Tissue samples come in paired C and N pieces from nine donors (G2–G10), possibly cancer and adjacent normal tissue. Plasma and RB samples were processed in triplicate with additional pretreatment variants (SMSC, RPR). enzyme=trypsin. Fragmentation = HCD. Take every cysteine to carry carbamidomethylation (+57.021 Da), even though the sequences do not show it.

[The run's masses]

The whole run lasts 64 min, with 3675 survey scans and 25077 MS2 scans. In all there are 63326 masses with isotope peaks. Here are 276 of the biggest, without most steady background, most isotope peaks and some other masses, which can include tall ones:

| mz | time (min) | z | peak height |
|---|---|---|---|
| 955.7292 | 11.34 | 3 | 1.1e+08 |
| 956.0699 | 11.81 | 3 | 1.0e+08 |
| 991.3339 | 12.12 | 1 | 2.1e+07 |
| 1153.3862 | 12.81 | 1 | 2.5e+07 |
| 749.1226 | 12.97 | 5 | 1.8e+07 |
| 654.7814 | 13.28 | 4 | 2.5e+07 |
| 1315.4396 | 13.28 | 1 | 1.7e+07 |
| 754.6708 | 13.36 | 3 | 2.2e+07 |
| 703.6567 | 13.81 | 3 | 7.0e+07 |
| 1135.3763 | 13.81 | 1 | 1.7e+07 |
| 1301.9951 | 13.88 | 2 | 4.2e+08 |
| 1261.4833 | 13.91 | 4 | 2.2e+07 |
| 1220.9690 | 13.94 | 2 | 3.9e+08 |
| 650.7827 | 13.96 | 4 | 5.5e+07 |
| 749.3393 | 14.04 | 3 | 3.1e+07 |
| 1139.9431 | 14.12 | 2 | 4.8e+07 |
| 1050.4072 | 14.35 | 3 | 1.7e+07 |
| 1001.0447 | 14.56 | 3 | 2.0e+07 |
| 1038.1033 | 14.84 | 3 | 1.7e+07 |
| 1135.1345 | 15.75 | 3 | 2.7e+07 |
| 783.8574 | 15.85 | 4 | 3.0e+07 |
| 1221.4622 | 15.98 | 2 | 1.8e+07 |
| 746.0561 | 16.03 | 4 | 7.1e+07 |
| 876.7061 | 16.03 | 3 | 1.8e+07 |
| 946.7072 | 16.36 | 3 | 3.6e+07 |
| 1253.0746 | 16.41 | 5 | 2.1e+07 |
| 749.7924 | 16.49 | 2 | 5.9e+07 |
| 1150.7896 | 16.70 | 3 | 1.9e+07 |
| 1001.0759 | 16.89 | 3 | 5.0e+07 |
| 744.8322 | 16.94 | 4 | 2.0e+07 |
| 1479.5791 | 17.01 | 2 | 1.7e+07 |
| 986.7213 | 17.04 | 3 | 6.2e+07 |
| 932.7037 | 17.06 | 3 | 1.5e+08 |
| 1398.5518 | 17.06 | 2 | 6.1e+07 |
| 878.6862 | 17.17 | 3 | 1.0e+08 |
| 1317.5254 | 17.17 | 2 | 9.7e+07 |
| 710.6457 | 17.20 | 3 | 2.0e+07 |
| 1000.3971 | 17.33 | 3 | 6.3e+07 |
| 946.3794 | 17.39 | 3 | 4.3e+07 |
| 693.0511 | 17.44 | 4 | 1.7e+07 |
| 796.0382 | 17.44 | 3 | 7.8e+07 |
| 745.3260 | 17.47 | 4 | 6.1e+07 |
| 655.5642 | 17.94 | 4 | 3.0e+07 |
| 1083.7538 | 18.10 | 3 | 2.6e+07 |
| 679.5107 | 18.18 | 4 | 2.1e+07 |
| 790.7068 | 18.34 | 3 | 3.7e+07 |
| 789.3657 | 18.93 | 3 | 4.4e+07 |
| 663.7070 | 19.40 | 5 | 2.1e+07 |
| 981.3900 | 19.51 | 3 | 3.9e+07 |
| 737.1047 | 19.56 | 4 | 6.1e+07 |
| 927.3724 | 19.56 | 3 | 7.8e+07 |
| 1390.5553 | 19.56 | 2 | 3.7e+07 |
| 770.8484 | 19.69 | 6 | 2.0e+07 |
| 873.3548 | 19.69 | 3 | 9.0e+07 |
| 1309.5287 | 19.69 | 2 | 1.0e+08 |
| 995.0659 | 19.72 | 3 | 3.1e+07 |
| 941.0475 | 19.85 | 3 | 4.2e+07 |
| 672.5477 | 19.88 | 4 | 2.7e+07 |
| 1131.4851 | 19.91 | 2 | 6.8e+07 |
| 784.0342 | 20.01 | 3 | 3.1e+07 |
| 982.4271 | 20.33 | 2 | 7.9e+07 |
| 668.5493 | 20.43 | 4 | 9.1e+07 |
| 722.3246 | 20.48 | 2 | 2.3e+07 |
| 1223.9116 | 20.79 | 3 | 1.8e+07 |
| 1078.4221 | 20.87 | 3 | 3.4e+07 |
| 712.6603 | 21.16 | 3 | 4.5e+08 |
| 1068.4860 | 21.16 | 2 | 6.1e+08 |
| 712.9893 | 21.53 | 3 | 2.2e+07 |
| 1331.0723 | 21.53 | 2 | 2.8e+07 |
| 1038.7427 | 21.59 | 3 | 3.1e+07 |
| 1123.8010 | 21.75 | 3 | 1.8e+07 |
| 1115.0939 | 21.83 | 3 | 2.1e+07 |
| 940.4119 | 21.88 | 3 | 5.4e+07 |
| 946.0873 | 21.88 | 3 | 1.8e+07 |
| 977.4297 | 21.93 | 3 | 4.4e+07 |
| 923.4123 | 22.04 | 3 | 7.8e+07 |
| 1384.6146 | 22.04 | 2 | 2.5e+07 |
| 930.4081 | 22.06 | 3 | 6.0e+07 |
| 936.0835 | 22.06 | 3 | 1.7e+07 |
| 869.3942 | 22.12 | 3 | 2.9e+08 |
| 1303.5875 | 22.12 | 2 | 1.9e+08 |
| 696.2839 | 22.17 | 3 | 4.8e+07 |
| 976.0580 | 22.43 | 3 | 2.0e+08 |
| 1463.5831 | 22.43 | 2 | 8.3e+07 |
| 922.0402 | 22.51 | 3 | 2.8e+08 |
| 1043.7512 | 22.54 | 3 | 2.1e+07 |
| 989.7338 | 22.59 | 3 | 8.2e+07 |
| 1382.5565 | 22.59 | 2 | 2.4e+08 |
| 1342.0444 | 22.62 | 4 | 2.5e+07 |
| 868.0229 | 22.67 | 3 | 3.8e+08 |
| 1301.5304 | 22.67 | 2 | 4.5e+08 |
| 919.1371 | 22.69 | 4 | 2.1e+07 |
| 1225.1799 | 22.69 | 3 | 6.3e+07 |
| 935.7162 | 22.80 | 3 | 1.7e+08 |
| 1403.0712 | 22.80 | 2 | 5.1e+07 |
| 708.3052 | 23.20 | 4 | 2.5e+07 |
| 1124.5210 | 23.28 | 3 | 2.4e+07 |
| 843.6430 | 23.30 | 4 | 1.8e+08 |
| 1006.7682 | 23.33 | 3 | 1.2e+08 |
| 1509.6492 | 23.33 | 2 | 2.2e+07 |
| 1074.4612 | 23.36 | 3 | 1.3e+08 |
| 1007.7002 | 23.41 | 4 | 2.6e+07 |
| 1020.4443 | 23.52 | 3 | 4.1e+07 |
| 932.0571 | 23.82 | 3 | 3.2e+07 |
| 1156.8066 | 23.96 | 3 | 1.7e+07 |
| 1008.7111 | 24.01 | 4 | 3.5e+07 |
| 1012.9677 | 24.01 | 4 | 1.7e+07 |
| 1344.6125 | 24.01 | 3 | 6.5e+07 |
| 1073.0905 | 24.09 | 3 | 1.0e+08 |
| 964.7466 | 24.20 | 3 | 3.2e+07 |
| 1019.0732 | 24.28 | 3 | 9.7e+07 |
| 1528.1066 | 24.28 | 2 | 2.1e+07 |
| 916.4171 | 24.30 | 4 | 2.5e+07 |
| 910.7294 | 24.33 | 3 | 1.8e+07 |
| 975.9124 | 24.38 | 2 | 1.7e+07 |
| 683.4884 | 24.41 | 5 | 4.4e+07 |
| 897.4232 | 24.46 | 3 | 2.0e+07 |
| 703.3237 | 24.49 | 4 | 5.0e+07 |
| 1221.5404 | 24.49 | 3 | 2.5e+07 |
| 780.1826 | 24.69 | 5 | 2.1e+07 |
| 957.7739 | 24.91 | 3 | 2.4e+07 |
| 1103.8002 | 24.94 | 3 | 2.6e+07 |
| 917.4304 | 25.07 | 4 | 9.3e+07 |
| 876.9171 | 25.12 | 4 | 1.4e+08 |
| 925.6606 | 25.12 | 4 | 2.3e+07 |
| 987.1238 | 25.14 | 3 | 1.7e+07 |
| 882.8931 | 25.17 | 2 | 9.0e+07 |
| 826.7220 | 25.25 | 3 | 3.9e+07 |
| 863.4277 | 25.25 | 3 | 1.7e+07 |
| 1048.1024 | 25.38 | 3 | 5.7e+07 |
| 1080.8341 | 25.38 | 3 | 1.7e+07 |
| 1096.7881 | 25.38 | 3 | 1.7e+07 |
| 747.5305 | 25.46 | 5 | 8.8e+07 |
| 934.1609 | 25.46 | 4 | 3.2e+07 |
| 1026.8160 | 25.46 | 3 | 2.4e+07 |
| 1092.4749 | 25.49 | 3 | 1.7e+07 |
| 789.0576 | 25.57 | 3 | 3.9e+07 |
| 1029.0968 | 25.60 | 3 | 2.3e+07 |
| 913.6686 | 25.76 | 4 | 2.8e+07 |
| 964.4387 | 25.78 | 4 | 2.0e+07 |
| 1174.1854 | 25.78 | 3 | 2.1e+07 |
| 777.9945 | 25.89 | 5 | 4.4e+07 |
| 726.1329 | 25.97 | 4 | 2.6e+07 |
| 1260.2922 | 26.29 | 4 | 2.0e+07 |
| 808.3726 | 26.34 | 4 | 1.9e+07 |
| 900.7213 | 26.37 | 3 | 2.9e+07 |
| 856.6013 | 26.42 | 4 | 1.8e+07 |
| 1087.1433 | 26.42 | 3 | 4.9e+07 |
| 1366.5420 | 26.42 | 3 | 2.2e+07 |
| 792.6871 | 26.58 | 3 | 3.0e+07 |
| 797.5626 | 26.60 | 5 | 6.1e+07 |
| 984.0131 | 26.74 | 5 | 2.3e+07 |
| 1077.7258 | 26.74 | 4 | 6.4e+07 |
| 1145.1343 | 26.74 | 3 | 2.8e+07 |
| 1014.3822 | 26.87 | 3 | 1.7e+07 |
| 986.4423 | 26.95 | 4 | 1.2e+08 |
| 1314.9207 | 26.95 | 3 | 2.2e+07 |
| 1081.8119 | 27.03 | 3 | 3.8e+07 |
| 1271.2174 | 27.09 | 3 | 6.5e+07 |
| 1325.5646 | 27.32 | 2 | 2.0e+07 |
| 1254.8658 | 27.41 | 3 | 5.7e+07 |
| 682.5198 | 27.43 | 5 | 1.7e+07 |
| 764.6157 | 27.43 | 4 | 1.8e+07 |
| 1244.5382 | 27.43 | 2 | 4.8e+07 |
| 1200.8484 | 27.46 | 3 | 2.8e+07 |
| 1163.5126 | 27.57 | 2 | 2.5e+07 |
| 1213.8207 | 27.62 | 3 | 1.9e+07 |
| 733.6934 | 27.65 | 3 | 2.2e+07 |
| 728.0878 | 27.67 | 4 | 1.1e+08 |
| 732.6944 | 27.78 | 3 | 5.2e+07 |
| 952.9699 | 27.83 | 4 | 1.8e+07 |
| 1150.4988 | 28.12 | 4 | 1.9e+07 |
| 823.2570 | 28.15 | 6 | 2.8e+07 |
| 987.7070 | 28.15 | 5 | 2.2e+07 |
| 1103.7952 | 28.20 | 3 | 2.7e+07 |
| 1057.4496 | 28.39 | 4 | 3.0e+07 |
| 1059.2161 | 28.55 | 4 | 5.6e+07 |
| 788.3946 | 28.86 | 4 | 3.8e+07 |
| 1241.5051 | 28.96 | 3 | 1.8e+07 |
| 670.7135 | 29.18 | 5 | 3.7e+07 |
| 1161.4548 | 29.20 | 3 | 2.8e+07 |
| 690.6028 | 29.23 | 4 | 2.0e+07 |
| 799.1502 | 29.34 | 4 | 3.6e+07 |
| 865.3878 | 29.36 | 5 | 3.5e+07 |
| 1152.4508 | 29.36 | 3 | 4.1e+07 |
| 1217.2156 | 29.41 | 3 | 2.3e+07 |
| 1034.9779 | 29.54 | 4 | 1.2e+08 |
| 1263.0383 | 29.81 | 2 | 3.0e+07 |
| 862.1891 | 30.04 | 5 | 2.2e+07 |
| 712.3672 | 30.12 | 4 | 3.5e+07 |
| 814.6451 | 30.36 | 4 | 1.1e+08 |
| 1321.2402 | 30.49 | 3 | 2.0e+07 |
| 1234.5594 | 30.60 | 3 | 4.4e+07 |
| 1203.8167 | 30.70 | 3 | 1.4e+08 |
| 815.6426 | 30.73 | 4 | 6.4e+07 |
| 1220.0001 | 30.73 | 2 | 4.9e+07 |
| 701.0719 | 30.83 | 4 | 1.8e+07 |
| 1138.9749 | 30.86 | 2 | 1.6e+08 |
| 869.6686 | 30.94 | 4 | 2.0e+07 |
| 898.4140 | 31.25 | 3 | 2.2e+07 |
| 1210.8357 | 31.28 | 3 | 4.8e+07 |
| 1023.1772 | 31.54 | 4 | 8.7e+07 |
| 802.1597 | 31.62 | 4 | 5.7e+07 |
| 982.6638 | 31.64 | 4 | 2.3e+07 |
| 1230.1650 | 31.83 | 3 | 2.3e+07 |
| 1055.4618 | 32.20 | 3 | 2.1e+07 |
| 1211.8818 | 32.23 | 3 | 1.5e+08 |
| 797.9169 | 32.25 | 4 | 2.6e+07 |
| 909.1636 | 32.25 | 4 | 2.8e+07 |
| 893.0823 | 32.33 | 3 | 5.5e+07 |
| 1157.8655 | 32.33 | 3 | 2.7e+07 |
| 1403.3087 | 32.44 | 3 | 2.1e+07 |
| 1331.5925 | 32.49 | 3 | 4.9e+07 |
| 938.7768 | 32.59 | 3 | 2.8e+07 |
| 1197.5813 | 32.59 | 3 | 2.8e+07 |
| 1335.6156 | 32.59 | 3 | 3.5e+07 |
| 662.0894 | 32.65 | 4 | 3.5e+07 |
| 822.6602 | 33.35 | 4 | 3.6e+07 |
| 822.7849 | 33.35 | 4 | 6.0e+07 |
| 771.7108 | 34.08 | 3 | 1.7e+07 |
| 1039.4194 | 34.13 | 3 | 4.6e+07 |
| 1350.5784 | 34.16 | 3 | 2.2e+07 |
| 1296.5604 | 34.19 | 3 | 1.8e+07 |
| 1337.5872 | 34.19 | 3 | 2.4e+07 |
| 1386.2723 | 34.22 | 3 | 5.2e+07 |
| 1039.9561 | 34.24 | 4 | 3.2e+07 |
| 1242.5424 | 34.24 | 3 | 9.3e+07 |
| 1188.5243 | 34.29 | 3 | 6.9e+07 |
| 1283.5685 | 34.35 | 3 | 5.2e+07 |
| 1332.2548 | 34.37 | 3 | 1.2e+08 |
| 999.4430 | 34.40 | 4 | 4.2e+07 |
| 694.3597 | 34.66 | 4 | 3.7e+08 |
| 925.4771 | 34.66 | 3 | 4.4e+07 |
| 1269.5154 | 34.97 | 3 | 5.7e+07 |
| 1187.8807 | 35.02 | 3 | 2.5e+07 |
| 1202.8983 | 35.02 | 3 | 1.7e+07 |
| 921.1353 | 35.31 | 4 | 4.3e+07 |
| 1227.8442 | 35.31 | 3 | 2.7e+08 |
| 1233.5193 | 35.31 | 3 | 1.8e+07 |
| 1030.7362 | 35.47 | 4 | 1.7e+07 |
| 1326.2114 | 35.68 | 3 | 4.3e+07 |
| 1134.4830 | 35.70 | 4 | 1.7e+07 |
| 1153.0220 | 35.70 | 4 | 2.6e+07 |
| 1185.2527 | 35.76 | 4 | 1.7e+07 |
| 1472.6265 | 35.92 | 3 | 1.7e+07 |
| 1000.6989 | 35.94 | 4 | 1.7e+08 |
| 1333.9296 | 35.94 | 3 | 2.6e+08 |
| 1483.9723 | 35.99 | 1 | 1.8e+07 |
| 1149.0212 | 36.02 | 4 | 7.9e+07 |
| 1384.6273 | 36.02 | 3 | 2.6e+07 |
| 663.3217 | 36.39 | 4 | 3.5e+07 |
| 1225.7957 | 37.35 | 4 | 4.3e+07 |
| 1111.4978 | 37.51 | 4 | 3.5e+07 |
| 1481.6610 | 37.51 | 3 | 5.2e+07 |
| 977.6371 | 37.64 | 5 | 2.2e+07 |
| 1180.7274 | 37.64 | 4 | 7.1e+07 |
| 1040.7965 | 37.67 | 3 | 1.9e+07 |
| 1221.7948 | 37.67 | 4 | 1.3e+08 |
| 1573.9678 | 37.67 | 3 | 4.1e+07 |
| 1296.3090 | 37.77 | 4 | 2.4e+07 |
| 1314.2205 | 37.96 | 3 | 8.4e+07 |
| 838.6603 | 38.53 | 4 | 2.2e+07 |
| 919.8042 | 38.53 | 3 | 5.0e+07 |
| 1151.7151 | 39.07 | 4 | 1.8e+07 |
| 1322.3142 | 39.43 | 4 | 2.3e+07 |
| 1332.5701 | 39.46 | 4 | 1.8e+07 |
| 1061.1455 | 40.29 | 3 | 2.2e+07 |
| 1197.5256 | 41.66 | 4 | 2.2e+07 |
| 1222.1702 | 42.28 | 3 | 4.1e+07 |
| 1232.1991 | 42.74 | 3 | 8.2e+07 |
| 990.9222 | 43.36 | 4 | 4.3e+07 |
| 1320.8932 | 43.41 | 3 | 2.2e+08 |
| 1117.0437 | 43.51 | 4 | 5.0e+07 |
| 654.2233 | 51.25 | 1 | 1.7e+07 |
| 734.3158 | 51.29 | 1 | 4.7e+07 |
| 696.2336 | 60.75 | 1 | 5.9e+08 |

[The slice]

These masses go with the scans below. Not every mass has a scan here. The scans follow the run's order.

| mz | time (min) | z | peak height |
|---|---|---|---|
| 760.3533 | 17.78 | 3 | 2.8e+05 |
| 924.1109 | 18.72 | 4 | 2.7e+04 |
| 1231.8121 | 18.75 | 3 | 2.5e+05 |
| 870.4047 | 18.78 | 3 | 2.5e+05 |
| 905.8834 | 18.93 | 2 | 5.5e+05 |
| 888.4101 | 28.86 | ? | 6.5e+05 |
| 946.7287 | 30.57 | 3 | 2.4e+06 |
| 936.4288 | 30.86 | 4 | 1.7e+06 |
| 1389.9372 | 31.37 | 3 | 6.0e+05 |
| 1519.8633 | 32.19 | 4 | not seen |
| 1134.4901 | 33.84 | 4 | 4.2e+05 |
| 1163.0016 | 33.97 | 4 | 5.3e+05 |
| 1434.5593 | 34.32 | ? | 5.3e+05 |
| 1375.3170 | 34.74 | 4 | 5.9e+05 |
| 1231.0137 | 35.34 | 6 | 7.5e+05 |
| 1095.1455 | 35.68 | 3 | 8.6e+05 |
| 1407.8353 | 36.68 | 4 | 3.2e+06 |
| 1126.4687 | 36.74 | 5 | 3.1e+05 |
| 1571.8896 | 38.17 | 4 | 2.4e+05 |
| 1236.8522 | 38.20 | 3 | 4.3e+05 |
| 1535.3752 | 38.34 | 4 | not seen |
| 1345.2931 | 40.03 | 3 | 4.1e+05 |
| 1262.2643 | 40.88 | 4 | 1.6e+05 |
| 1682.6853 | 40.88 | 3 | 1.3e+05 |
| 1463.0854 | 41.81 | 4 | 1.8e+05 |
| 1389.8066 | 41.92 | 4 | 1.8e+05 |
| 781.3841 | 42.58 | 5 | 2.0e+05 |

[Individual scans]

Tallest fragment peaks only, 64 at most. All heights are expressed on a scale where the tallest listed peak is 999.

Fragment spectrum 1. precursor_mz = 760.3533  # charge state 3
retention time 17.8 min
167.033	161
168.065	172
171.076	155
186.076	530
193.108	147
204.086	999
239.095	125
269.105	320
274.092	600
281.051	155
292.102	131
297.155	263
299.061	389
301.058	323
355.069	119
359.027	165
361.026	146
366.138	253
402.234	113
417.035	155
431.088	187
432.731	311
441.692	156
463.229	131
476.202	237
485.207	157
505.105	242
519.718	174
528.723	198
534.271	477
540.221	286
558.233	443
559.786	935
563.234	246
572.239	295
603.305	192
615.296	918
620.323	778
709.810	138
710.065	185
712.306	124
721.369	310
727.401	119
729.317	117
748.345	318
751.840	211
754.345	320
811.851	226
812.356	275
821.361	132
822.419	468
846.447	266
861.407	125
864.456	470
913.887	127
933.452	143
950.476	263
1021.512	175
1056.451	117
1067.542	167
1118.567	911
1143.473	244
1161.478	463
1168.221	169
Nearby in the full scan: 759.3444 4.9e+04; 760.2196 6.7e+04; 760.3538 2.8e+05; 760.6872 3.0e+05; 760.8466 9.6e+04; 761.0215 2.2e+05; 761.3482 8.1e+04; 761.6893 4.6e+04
Hits: {"HMTSTPGSTSSSPAQTTPSTTSK": "90%"}
Interpreted peaks:
269.11: b2+
297.16: internal-PAQ
441.69: b9-H2O++
485.21: b10-H2O++
528.72: b11-H2O++
540.22: b5-H2O+
558.23: b5+
559.79: y11++
572.24: b12-H2O++
603.31: y12++
620.32: y6+
712.31: b7+
721.37: y7+
729.32: b15++
754.35: precursor-H2O+++
821.36: b17-H2O++
822.42: y8+
861.41: y18++
913.89: b19-NH3++
933.45: y9-NH3+
950.48: y9+
1021.51: y10+
1118.57: y11+
1143.47: b12-H2O+
1161.48: b12+

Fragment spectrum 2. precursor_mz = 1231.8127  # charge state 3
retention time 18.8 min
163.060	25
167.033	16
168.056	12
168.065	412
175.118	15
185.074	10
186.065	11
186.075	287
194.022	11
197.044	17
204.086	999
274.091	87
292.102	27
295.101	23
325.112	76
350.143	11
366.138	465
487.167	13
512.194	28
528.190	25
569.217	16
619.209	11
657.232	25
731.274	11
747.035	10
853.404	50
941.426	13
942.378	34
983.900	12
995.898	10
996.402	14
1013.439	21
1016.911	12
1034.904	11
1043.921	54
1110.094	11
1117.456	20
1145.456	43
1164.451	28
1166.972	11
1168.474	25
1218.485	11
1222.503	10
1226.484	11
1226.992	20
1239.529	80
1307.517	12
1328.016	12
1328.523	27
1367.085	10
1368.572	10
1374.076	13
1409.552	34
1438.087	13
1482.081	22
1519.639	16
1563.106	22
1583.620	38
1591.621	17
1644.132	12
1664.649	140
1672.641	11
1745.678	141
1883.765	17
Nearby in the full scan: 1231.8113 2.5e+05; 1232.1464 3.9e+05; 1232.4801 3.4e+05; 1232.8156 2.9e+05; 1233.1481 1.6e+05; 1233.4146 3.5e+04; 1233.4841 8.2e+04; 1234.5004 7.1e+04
Hits: {"GPNCSEPECPGNCHLR carrying about 1810 Da of N-glycan of unsettled composition": "90%"}
Interpreted peaks:
168.07: ox HexNAc-2H2O
175.12: y1+
186.08: ox HexNAc-H2O
204.09: ox HexNAc
366.14: ox HexHexNAc
512.19: ox HexHexNAcFuc
528.19: ox Hex2HexNAc
853.40: y7+
942.38: Y0++
996.40: y8-NH3+
1013.44: y8+
1043.92: Y1++
1145.46: Y2++
1218.49: Y2+Fuc++
1222.50: y10-NH3+
1226.48: Y3++
1226.99: Y3++ M+1
1239.53: y10+
1307.52: Y4++
1368.57: y11+
1883.77: Y0+

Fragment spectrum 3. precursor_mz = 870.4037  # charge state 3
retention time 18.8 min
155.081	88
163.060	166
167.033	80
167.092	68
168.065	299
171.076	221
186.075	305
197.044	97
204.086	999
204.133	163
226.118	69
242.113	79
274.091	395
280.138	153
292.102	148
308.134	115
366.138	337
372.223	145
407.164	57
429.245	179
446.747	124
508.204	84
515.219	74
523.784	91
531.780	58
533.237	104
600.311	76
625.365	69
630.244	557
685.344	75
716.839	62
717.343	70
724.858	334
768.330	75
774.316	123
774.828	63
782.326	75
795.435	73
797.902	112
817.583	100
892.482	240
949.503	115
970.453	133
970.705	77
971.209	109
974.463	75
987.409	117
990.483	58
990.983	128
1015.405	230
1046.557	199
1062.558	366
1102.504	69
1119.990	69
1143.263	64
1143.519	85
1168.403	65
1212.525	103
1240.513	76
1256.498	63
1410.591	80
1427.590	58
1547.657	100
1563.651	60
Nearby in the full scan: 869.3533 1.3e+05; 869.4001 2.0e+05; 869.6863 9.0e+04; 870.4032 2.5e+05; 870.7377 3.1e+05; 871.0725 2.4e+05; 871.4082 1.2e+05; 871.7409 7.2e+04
Hits: none found

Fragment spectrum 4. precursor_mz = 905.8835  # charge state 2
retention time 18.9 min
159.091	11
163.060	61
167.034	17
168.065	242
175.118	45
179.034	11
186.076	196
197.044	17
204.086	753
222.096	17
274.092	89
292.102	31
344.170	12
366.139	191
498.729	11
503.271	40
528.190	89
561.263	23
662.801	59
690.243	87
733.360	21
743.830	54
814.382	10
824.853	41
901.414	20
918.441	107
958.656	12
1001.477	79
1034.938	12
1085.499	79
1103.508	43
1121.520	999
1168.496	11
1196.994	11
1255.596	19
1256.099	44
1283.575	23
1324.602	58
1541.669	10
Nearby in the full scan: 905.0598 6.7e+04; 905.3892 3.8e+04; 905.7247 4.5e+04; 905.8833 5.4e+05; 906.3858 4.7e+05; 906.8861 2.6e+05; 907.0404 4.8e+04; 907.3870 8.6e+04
Hits: {"NATEAAWR plus an N-glycan near 892 Da; its composition is open": "90%"}
Interpreted peaks:
159.09: immonium W
168.07: ox HexNAc-2H2O
175.12: y1+
186.08: ox HexNAc-H2O
204.09: ox HexNAc
344.17: y2-NH3+
366.14: ox HexHexNAc
503.27: y4+
528.19: ox Hex2HexNAc
561.26: Y1++
662.80: Y2++
733.36: y6+
743.83: Y3++
824.85: Y4++
918.44: Y0+
1121.52: Y1+
1324.60: Y2+

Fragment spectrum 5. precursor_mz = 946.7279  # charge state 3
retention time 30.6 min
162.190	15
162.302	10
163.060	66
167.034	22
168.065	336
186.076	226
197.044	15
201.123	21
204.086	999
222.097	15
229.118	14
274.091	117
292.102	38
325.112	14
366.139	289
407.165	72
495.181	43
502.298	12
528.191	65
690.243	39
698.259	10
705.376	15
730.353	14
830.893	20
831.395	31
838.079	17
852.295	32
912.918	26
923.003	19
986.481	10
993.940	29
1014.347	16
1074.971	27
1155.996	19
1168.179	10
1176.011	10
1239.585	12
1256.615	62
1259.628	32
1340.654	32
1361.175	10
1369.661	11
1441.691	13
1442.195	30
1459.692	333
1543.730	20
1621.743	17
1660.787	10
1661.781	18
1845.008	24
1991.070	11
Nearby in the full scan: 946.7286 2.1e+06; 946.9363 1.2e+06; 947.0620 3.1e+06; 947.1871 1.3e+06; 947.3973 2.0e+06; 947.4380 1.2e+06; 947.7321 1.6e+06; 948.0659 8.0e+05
Hits: {"DIYTFDGALNK plus an N-glycan near 1582 Da; its composition is open": "90%"}
Interpreted peaks:
168.07: ox HexNAc-2H2O
186.08: ox HexNAc-H2O
201.12: a2+
204.09: ox HexNAc
229.12: b2+
366.14: ox HexHexNAc
502.30: y5+
528.19: ox Hex2HexNAc
730.35: Y1++
912.92: Y3++
993.94: Y4++
1074.97: Y5++
1256.62: Y0+
1459.69: Y1+

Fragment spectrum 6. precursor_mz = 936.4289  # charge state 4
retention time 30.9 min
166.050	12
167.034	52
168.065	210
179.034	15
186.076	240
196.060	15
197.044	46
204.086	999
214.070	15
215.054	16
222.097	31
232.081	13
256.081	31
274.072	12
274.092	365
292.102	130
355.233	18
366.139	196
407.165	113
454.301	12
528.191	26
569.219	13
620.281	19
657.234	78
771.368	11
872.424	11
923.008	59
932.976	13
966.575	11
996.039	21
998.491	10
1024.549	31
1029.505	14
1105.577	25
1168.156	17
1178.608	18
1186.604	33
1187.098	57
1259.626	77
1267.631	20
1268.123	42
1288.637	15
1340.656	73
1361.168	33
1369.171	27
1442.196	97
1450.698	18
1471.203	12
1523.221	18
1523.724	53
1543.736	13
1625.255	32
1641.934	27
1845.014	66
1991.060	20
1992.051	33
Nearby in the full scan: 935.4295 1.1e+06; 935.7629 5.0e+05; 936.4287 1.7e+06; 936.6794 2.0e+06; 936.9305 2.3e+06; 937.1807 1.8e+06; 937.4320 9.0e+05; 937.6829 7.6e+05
Hits: {"LLQVVYLHSNN(+2100.76)ITK": "90%"}
Interpreted peaks:
168.07: ox HexNAc-2H2O
186.08: ox HexNAc-H2O
204.09: ox HexNAc
274.09: ox NeuAc-H2O
292.10: ox NeuAc
355.23: b3+
366.14: ox HexHexNAc
454.30: b4+
528.19: ox Hex2HexNAc
657.23: ox HexHexNAcNeuAc
923.01: Y1++
966.58: b8+
996.04: Y1+Fuc++
1024.55: Y2++
1105.58: Y3++
1186.60: Y4++
1187.10: Y4++ M+1
1267.63: Y5++
1268.12: Y5++ M+1
1641.93: Y0+
1845.01: Y1+
1991.06: Y1+Fuc+
1992.05: Y1+Fuc+ M+1

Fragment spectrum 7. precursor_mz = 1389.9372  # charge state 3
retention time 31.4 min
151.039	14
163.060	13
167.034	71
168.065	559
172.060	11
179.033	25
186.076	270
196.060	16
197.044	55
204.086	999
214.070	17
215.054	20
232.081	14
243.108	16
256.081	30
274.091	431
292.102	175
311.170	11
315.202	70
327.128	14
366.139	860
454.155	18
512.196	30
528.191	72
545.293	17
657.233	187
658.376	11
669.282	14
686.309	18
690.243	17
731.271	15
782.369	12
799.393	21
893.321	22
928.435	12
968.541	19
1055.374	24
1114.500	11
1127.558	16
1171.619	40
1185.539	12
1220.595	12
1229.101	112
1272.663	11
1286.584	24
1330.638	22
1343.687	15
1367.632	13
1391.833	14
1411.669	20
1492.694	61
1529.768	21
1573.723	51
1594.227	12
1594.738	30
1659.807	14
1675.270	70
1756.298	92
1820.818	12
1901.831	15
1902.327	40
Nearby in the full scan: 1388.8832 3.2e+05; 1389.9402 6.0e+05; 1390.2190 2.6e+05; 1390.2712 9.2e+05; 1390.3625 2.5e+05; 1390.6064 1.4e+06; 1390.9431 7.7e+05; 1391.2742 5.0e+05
Hits: {"ADGTVNQIEGEATPVNLTEPAK with an N-glycan of about 1914 Da, composition not settled": "90%"}
Interpreted peaks:
168.07: ox HexNAc-2H2O
186.08: ox HexNAc-H2O
204.09: ox HexNAc
243.11: internal-NQ
274.09: ox NeuAc-H2O
292.10: ox NeuAc
311.17: internal-PVN
315.20: y3+
327.13: b4-H2O+
366.14: ox HexHexNAc
528.19: ox Hex2HexNAc
545.29: y5+
657.23: ox HexHexNAcNeuAc
658.38: y6+
669.28: b7-NH3+
686.31: b7+
782.37: b8-NH3+
799.39: b8+
928.44: b9+
968.54: y9+
1114.50: b11+
1127.56: Y0++
1185.54: b12+
1229.10: Y1++
1286.58: b13+
1330.64: Y2++
1411.67: Y3++
1492.69: Y4++
1573.72: Y5++

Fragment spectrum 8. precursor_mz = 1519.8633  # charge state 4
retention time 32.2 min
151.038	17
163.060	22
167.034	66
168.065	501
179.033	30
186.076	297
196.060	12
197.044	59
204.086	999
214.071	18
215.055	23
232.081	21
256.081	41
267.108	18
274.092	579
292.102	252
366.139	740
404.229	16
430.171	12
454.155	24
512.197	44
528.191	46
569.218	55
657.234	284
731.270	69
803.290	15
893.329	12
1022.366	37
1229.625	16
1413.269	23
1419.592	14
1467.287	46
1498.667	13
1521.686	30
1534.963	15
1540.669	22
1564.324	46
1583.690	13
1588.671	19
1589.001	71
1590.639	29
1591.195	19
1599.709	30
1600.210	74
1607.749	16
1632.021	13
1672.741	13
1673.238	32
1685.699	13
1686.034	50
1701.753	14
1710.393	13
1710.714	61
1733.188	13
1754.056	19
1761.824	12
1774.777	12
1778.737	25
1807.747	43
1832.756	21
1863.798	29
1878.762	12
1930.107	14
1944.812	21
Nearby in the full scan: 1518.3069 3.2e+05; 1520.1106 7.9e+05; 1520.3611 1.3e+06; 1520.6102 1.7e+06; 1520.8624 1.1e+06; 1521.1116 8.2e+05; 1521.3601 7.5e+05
Hits: {"EHYN(+3081.09)LSAATCSPGQMCGHYTQVVWAK": "90%"}
Interpreted peaks:
168.07: ox HexNAc-2H2O
186.08: ox HexNAc-H2O
204.09: ox HexNAc
267.11: b2+
274.09: ox NeuAc-H2O
292.10: ox NeuAc
366.14: ox HexHexNAc
404.23: y3+
430.17: b3+
512.20: ox HexHexNAcFuc
528.19: ox Hex2HexNAc
657.23: ox HexHexNAcNeuAc
1599.71: Y1++
1600.21: Y1++ M+1
1607.75: y13+
1672.74: Y1+Fuc++
1673.24: Y1+Fuc++ M+1
1761.82: y15+

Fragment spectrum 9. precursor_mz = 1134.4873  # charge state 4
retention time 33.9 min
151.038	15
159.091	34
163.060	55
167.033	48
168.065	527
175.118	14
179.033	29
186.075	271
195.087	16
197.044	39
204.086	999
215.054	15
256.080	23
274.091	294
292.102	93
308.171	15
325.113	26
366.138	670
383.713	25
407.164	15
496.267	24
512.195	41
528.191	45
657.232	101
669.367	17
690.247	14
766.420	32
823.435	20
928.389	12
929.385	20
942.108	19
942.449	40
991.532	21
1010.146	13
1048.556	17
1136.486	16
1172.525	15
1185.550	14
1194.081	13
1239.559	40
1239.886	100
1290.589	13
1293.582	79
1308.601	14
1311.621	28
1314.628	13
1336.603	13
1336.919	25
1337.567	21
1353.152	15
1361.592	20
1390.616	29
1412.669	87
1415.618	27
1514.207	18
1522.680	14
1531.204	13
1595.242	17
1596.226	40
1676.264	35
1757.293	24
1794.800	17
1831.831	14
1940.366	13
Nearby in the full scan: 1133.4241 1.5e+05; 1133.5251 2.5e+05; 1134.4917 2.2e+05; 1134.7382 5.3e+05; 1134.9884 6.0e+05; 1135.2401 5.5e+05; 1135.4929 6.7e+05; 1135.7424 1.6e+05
Hits: unknown

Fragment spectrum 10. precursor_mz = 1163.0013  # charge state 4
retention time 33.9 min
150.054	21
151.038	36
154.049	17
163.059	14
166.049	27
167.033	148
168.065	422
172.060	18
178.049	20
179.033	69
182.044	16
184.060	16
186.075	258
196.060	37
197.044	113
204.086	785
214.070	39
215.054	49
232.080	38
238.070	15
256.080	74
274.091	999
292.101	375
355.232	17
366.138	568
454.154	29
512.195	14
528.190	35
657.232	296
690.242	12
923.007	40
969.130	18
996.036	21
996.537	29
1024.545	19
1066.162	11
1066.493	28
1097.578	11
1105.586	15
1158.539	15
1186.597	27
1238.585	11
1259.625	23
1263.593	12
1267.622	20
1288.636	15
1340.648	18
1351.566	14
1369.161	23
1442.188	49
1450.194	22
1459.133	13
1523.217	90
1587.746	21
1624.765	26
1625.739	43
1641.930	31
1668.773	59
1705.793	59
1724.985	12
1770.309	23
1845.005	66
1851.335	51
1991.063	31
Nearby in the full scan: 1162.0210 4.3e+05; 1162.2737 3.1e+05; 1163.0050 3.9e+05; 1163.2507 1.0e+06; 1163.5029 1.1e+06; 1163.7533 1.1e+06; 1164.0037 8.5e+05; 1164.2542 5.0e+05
Hits: unidentified

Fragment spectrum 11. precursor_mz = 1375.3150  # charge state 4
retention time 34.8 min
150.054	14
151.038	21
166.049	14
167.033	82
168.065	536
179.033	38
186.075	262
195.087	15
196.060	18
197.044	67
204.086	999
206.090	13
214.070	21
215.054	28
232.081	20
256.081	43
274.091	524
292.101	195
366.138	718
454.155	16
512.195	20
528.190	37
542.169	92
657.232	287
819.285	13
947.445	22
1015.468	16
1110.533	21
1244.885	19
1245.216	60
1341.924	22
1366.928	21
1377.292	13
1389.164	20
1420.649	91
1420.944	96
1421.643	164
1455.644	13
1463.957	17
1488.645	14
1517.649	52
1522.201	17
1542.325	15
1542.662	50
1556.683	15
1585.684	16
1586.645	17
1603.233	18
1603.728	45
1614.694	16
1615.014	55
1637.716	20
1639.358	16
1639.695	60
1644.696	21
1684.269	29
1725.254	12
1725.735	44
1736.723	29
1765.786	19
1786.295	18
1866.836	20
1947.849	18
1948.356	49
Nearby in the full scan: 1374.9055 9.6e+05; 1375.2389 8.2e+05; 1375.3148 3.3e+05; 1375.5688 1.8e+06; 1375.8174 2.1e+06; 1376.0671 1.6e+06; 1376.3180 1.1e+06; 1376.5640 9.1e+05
Hits: no peptide assigned

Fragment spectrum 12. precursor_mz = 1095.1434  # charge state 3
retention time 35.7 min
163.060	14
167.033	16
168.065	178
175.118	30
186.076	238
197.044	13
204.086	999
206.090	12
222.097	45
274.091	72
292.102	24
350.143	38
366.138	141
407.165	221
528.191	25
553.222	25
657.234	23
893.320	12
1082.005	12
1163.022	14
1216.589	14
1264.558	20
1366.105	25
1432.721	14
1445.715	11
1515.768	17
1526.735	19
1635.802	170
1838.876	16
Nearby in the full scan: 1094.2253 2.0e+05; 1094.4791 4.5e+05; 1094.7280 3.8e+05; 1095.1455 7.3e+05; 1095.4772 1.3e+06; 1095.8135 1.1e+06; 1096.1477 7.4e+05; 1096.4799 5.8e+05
Hits: not identified

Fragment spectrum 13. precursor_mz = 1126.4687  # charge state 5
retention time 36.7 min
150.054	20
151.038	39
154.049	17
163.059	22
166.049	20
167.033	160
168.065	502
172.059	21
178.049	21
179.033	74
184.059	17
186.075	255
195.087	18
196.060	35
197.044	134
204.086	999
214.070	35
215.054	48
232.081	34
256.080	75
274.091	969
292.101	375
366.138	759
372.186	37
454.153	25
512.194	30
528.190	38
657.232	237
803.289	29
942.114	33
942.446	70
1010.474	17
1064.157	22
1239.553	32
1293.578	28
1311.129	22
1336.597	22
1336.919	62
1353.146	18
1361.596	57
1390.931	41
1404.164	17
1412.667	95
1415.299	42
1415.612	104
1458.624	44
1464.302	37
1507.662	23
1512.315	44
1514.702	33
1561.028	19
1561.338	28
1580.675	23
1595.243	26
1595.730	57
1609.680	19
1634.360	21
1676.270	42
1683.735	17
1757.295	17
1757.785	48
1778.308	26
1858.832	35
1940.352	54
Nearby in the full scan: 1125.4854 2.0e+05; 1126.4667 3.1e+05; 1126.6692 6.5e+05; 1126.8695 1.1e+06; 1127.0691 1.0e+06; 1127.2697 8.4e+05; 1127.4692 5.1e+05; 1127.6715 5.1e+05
Hits: unknown

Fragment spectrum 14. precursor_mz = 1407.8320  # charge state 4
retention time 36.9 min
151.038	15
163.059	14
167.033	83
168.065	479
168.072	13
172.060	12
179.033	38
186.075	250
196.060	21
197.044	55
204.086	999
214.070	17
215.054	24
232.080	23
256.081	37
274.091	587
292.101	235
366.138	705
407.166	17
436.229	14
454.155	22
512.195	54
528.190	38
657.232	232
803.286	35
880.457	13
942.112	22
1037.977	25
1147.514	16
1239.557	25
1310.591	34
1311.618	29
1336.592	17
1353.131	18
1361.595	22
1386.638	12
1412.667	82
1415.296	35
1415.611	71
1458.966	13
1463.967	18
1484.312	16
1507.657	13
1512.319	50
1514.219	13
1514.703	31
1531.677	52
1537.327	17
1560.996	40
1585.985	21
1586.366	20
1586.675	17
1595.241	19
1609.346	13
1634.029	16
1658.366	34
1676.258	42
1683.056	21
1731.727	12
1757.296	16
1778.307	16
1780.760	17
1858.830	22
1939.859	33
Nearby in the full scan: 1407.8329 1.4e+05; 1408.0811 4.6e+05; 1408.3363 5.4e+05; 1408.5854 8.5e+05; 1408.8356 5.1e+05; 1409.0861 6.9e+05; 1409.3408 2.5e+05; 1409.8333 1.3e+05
Hits: no peptide assigned

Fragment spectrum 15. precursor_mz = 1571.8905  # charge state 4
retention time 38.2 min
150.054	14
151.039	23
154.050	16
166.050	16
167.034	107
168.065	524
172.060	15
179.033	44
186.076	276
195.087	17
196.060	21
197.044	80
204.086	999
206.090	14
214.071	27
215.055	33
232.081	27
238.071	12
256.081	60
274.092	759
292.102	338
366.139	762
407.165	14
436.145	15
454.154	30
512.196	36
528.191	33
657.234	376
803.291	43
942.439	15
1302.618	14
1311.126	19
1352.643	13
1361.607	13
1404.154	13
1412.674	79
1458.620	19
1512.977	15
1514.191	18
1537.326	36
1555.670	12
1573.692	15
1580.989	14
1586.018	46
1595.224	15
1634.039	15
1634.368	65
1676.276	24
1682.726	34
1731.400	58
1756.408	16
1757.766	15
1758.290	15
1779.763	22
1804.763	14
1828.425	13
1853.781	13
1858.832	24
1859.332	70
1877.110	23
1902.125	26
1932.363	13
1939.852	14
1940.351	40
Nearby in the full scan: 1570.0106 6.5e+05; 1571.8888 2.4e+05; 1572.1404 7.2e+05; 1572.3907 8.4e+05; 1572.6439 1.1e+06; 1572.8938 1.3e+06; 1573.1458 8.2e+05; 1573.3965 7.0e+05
Hits: no reliable match

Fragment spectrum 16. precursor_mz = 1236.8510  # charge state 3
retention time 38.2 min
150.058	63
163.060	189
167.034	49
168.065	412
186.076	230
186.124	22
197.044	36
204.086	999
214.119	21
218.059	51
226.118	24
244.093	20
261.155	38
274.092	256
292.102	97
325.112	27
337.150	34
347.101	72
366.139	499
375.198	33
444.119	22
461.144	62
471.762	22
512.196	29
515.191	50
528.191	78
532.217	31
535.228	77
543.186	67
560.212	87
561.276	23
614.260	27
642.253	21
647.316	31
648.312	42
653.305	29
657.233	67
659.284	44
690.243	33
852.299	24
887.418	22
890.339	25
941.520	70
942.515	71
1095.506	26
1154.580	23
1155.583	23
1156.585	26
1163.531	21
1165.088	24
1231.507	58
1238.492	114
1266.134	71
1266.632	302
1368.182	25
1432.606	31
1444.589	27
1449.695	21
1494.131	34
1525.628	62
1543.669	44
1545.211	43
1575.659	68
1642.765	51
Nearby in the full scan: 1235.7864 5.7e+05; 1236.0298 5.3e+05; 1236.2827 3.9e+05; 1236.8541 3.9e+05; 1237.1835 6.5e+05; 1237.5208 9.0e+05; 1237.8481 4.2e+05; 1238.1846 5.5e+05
Hits: {"CGENVVGEGTGCTAM(+15.99)DQVFHVDCFTCIICNNK": "90%"}
Interpreted peaks:
218.06: b2+
261.16: y2+
347.10: b3+
375.20: y3+
444.12: b4-NH3+
461.14: b4+
532.22: a5+
535.23: y4+
543.19: b5-NH3+
560.21: b5+
642.25: b6-NH3+
648.31: y5+
659.28: b6+
1432.61: y24++
1444.59: y11+
1525.63: y26++
1543.67: y12+

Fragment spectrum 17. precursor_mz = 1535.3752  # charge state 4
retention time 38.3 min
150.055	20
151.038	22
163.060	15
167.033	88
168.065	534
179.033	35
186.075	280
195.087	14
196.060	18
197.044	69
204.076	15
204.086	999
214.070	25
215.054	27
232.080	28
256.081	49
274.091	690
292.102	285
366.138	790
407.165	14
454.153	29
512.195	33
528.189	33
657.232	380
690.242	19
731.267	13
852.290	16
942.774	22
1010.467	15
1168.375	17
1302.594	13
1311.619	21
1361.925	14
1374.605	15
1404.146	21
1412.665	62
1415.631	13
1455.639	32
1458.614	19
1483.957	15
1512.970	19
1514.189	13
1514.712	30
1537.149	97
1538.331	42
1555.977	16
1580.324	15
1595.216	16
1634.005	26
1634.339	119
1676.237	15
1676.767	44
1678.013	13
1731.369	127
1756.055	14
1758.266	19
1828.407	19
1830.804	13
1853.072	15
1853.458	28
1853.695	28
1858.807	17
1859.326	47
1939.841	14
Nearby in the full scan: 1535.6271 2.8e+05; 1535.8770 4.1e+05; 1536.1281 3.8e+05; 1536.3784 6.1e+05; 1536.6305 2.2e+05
Hits: unknown

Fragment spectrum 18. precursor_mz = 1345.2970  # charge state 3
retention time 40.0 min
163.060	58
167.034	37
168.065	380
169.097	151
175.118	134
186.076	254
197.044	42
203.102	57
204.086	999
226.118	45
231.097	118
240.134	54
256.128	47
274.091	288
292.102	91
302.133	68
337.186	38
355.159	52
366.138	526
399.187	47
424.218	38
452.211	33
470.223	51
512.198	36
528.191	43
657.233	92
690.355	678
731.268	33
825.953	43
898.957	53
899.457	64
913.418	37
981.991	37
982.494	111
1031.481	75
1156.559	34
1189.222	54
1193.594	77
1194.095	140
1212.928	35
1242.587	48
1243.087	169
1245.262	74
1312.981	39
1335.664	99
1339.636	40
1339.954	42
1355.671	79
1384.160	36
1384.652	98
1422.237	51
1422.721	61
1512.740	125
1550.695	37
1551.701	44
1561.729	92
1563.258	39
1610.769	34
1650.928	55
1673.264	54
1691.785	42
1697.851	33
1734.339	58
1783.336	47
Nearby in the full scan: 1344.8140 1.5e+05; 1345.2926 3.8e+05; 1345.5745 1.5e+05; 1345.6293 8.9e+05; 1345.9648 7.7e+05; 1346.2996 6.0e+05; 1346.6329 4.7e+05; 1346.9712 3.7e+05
Hits: {"TEAPAPASSTPQEPWPGPTAPS(+79.97)PTSRPPWAVDPAFAER": "80%"}
Interpreted peaks:
175.12: y1+
203.10: a2+
231.10: b2+
240.13: internal-APA
256.13: internal-PAS
302.13: b3+
337.19: internal-APAP
355.16: internal-PQE
399.19: b4+
424.22: internal-PAPAS
452.21: b5-H2O+
470.22: b5+
690.36: y6+
898.96: y16++
899.46: y16++ M+1
913.42: b10+
981.99: y18-H3PO4++
1193.59: y23-H3PO4++
1194.10: y23-H3PO4++ M+1
1242.59: y23++
1355.67: y12+
1384.16: y25++
1384.65: y25++ M+1
1550.70: b15+
1551.70: b15+ M+1

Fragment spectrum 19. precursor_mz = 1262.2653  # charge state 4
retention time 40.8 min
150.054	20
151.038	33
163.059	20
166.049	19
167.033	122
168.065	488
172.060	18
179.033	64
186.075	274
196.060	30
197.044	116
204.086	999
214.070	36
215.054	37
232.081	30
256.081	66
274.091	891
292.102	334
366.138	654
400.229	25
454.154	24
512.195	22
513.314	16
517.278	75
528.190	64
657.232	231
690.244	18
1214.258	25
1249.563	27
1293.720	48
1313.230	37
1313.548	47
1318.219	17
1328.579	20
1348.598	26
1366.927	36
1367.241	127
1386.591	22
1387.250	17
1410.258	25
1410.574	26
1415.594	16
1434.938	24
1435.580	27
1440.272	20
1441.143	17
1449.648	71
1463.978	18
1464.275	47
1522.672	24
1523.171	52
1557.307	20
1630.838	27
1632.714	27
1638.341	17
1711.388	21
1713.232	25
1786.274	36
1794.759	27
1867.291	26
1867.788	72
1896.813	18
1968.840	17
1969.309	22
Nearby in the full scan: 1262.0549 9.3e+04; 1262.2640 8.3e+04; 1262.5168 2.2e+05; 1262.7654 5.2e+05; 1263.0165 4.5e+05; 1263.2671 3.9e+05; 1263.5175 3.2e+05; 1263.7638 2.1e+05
Hits: unassigned

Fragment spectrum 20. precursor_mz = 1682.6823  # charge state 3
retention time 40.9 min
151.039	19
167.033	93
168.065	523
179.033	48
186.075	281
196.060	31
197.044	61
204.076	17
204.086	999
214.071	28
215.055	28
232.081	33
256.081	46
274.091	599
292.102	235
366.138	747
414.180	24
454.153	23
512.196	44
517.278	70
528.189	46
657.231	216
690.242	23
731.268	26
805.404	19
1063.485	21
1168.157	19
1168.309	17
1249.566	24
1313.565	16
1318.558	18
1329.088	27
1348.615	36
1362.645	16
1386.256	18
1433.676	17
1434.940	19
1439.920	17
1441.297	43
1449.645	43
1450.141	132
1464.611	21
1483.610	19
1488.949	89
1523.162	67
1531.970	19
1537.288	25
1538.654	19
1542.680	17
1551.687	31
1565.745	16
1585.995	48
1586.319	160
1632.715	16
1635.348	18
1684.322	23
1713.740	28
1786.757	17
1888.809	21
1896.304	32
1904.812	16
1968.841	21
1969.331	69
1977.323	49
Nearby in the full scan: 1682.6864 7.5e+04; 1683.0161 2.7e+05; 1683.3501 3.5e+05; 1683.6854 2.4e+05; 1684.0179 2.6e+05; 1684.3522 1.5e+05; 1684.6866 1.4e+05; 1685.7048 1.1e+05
Hits: unassigned

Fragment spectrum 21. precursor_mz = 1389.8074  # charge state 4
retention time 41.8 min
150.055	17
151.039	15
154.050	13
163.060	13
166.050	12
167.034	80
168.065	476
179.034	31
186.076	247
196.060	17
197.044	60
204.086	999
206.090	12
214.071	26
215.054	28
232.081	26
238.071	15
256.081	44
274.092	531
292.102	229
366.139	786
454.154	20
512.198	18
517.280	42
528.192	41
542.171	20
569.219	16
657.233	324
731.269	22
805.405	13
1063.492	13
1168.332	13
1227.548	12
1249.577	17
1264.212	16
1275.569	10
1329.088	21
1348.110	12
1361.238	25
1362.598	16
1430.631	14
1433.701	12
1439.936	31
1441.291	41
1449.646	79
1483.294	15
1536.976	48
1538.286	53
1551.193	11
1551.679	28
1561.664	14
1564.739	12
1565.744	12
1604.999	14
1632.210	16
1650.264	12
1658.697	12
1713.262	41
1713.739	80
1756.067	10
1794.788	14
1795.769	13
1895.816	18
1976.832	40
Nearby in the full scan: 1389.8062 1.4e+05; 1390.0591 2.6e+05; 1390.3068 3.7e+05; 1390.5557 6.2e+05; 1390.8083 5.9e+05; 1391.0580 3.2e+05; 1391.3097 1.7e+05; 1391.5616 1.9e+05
Hits: {"ELPGVCNETMMALWEECKPCLK with an N-glycan of about 2861 Da, composition not settled": "90%"}
Interpreted peaks:
168.07: ox HexNAc-2H2O
186.08: ox HexNAc-H2O
204.09: ox HexNAc
274.09: ox NeuAc-H2O
292.10: ox NeuAc
366.14: ox HexHexNAc
517.28: y4+
528.19: ox Hex2HexNAc
657.23: ox HexHexNAcNeuAc
805.41: y6+
1063.49: y8+
1249.58: y9+
1348.11: Y0++
1433.70: y11+
1449.65: Y1++
1551.19: Y2++
1564.74: y12+
1565.74: y12+ M+1
1632.21: Y3++
1713.26: Y4++

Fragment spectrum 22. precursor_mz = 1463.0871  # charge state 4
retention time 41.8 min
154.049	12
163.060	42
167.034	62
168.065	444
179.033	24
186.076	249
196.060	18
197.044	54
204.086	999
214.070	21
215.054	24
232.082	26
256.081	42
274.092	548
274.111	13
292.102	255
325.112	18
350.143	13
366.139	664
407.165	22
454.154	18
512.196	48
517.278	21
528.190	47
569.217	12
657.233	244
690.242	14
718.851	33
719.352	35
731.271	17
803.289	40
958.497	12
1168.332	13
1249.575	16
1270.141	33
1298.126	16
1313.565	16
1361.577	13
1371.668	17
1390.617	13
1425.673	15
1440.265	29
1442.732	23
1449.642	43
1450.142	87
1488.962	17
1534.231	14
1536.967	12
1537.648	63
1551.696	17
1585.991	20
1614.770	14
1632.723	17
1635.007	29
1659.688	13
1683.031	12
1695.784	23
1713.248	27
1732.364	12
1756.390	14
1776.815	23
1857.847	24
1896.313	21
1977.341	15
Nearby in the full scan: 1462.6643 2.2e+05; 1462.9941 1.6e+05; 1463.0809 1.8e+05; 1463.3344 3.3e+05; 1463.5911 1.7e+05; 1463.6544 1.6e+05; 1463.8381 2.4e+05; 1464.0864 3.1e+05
Hits: none found

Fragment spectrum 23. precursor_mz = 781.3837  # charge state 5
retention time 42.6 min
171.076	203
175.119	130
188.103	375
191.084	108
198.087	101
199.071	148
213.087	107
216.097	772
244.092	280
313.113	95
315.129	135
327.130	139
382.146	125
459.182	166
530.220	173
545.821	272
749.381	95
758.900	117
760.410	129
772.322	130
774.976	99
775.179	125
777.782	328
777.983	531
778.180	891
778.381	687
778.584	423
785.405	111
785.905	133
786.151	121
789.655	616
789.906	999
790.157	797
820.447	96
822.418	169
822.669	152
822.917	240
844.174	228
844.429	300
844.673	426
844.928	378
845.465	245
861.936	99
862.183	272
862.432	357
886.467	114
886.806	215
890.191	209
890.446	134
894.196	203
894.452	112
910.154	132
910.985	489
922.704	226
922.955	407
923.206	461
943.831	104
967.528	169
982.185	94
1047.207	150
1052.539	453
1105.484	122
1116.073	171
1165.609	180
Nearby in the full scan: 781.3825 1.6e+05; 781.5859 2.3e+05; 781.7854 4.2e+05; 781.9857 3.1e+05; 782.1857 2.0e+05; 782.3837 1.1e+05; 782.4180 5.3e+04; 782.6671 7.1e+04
Hits: {"NTDQASMPDNTAAQKVCHLMGINVTDFTRSILTPR": "90%"}
Interpreted peaks:
175.12: y1+
188.10: a2+
198.09: b2-H2O+
199.07: b2-NH3+
216.10: b2+
313.11: b3-H2O+
315.13: internal-DQA
327.13: internal-PDN
459.18: b4+
530.22: b5+
545.82: y9++
760.41: y13++
777.78: precursor-H2O^5
777.98: precursor-NH3^5
778.18: precursor-NH3^5 M+1
778.38: precursor-NH3^5 M+2
778.58: precursor-NH3^5 M+3
845.47: y15++
886.47: y23+++
886.81: y23+++ M+1
910.15: y24+++
910.99: y16++
943.83: y25+++
967.53: y17++
1052.54: y28+++
1116.07: y19++
1165.61: y20++

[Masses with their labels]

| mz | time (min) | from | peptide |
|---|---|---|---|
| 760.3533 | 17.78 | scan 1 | HMTSTPGSTSSSPAQTTPSTTSK |
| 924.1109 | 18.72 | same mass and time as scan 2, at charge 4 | GPNCSEPECPGNCHLR with an N-glycan of about 1810 Da, composition not settled |
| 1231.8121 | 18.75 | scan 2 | GPNCSEPECPGNCHLR carrying about 1810 Da of N-glycan of unsettled composition |
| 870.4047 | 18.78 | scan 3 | unassigned |
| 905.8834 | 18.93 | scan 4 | NATEAAWR carrying about 892 Da of N-glycan of unsettled composition |
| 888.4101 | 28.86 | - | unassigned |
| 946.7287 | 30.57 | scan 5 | DIYTFDGALNK plus an N-glycan near 1582 Da; its composition is open |
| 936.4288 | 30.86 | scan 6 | LLQVVYLHSNN(+2100.76)ITK |
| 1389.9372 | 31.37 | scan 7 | ADGTVNQIEGEATPVNLTEPAK plus an N-glycan near 1914 Da; its composition is open |
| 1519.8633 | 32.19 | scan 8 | EHYN(+3081.09)LSAATCSPGQMCGHYTQVVWAK |
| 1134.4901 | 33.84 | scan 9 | unassigned |
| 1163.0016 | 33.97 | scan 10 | unassigned |
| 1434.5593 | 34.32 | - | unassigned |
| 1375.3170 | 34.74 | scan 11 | unassigned |
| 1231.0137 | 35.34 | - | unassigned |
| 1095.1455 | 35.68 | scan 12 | unassigned |
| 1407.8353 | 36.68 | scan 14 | unassigned |
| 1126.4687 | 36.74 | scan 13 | unassigned |
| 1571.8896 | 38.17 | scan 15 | unassigned |
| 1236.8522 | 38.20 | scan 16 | CGENVVGEGTGCTAM(+15.99)DQVFHVDCFTCIICNNK |
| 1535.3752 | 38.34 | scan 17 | unassigned |
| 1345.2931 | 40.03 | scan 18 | TEAPAPASSTPQEPWPGPTAPS(+79.97)PTSRPPWAVDPAFAER (uncertain) |
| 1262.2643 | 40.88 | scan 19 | unassigned |
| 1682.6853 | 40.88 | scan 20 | unassigned |
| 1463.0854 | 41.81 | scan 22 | unassigned |
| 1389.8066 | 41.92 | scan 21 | ELPGVCNETMMALWEECKPCLK, glycosylated (about 2861 Da of glycan, composition uncertain) |
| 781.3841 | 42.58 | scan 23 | NTDQASMPDNTAAQKVCHLMGINVTDFTRSILTPR |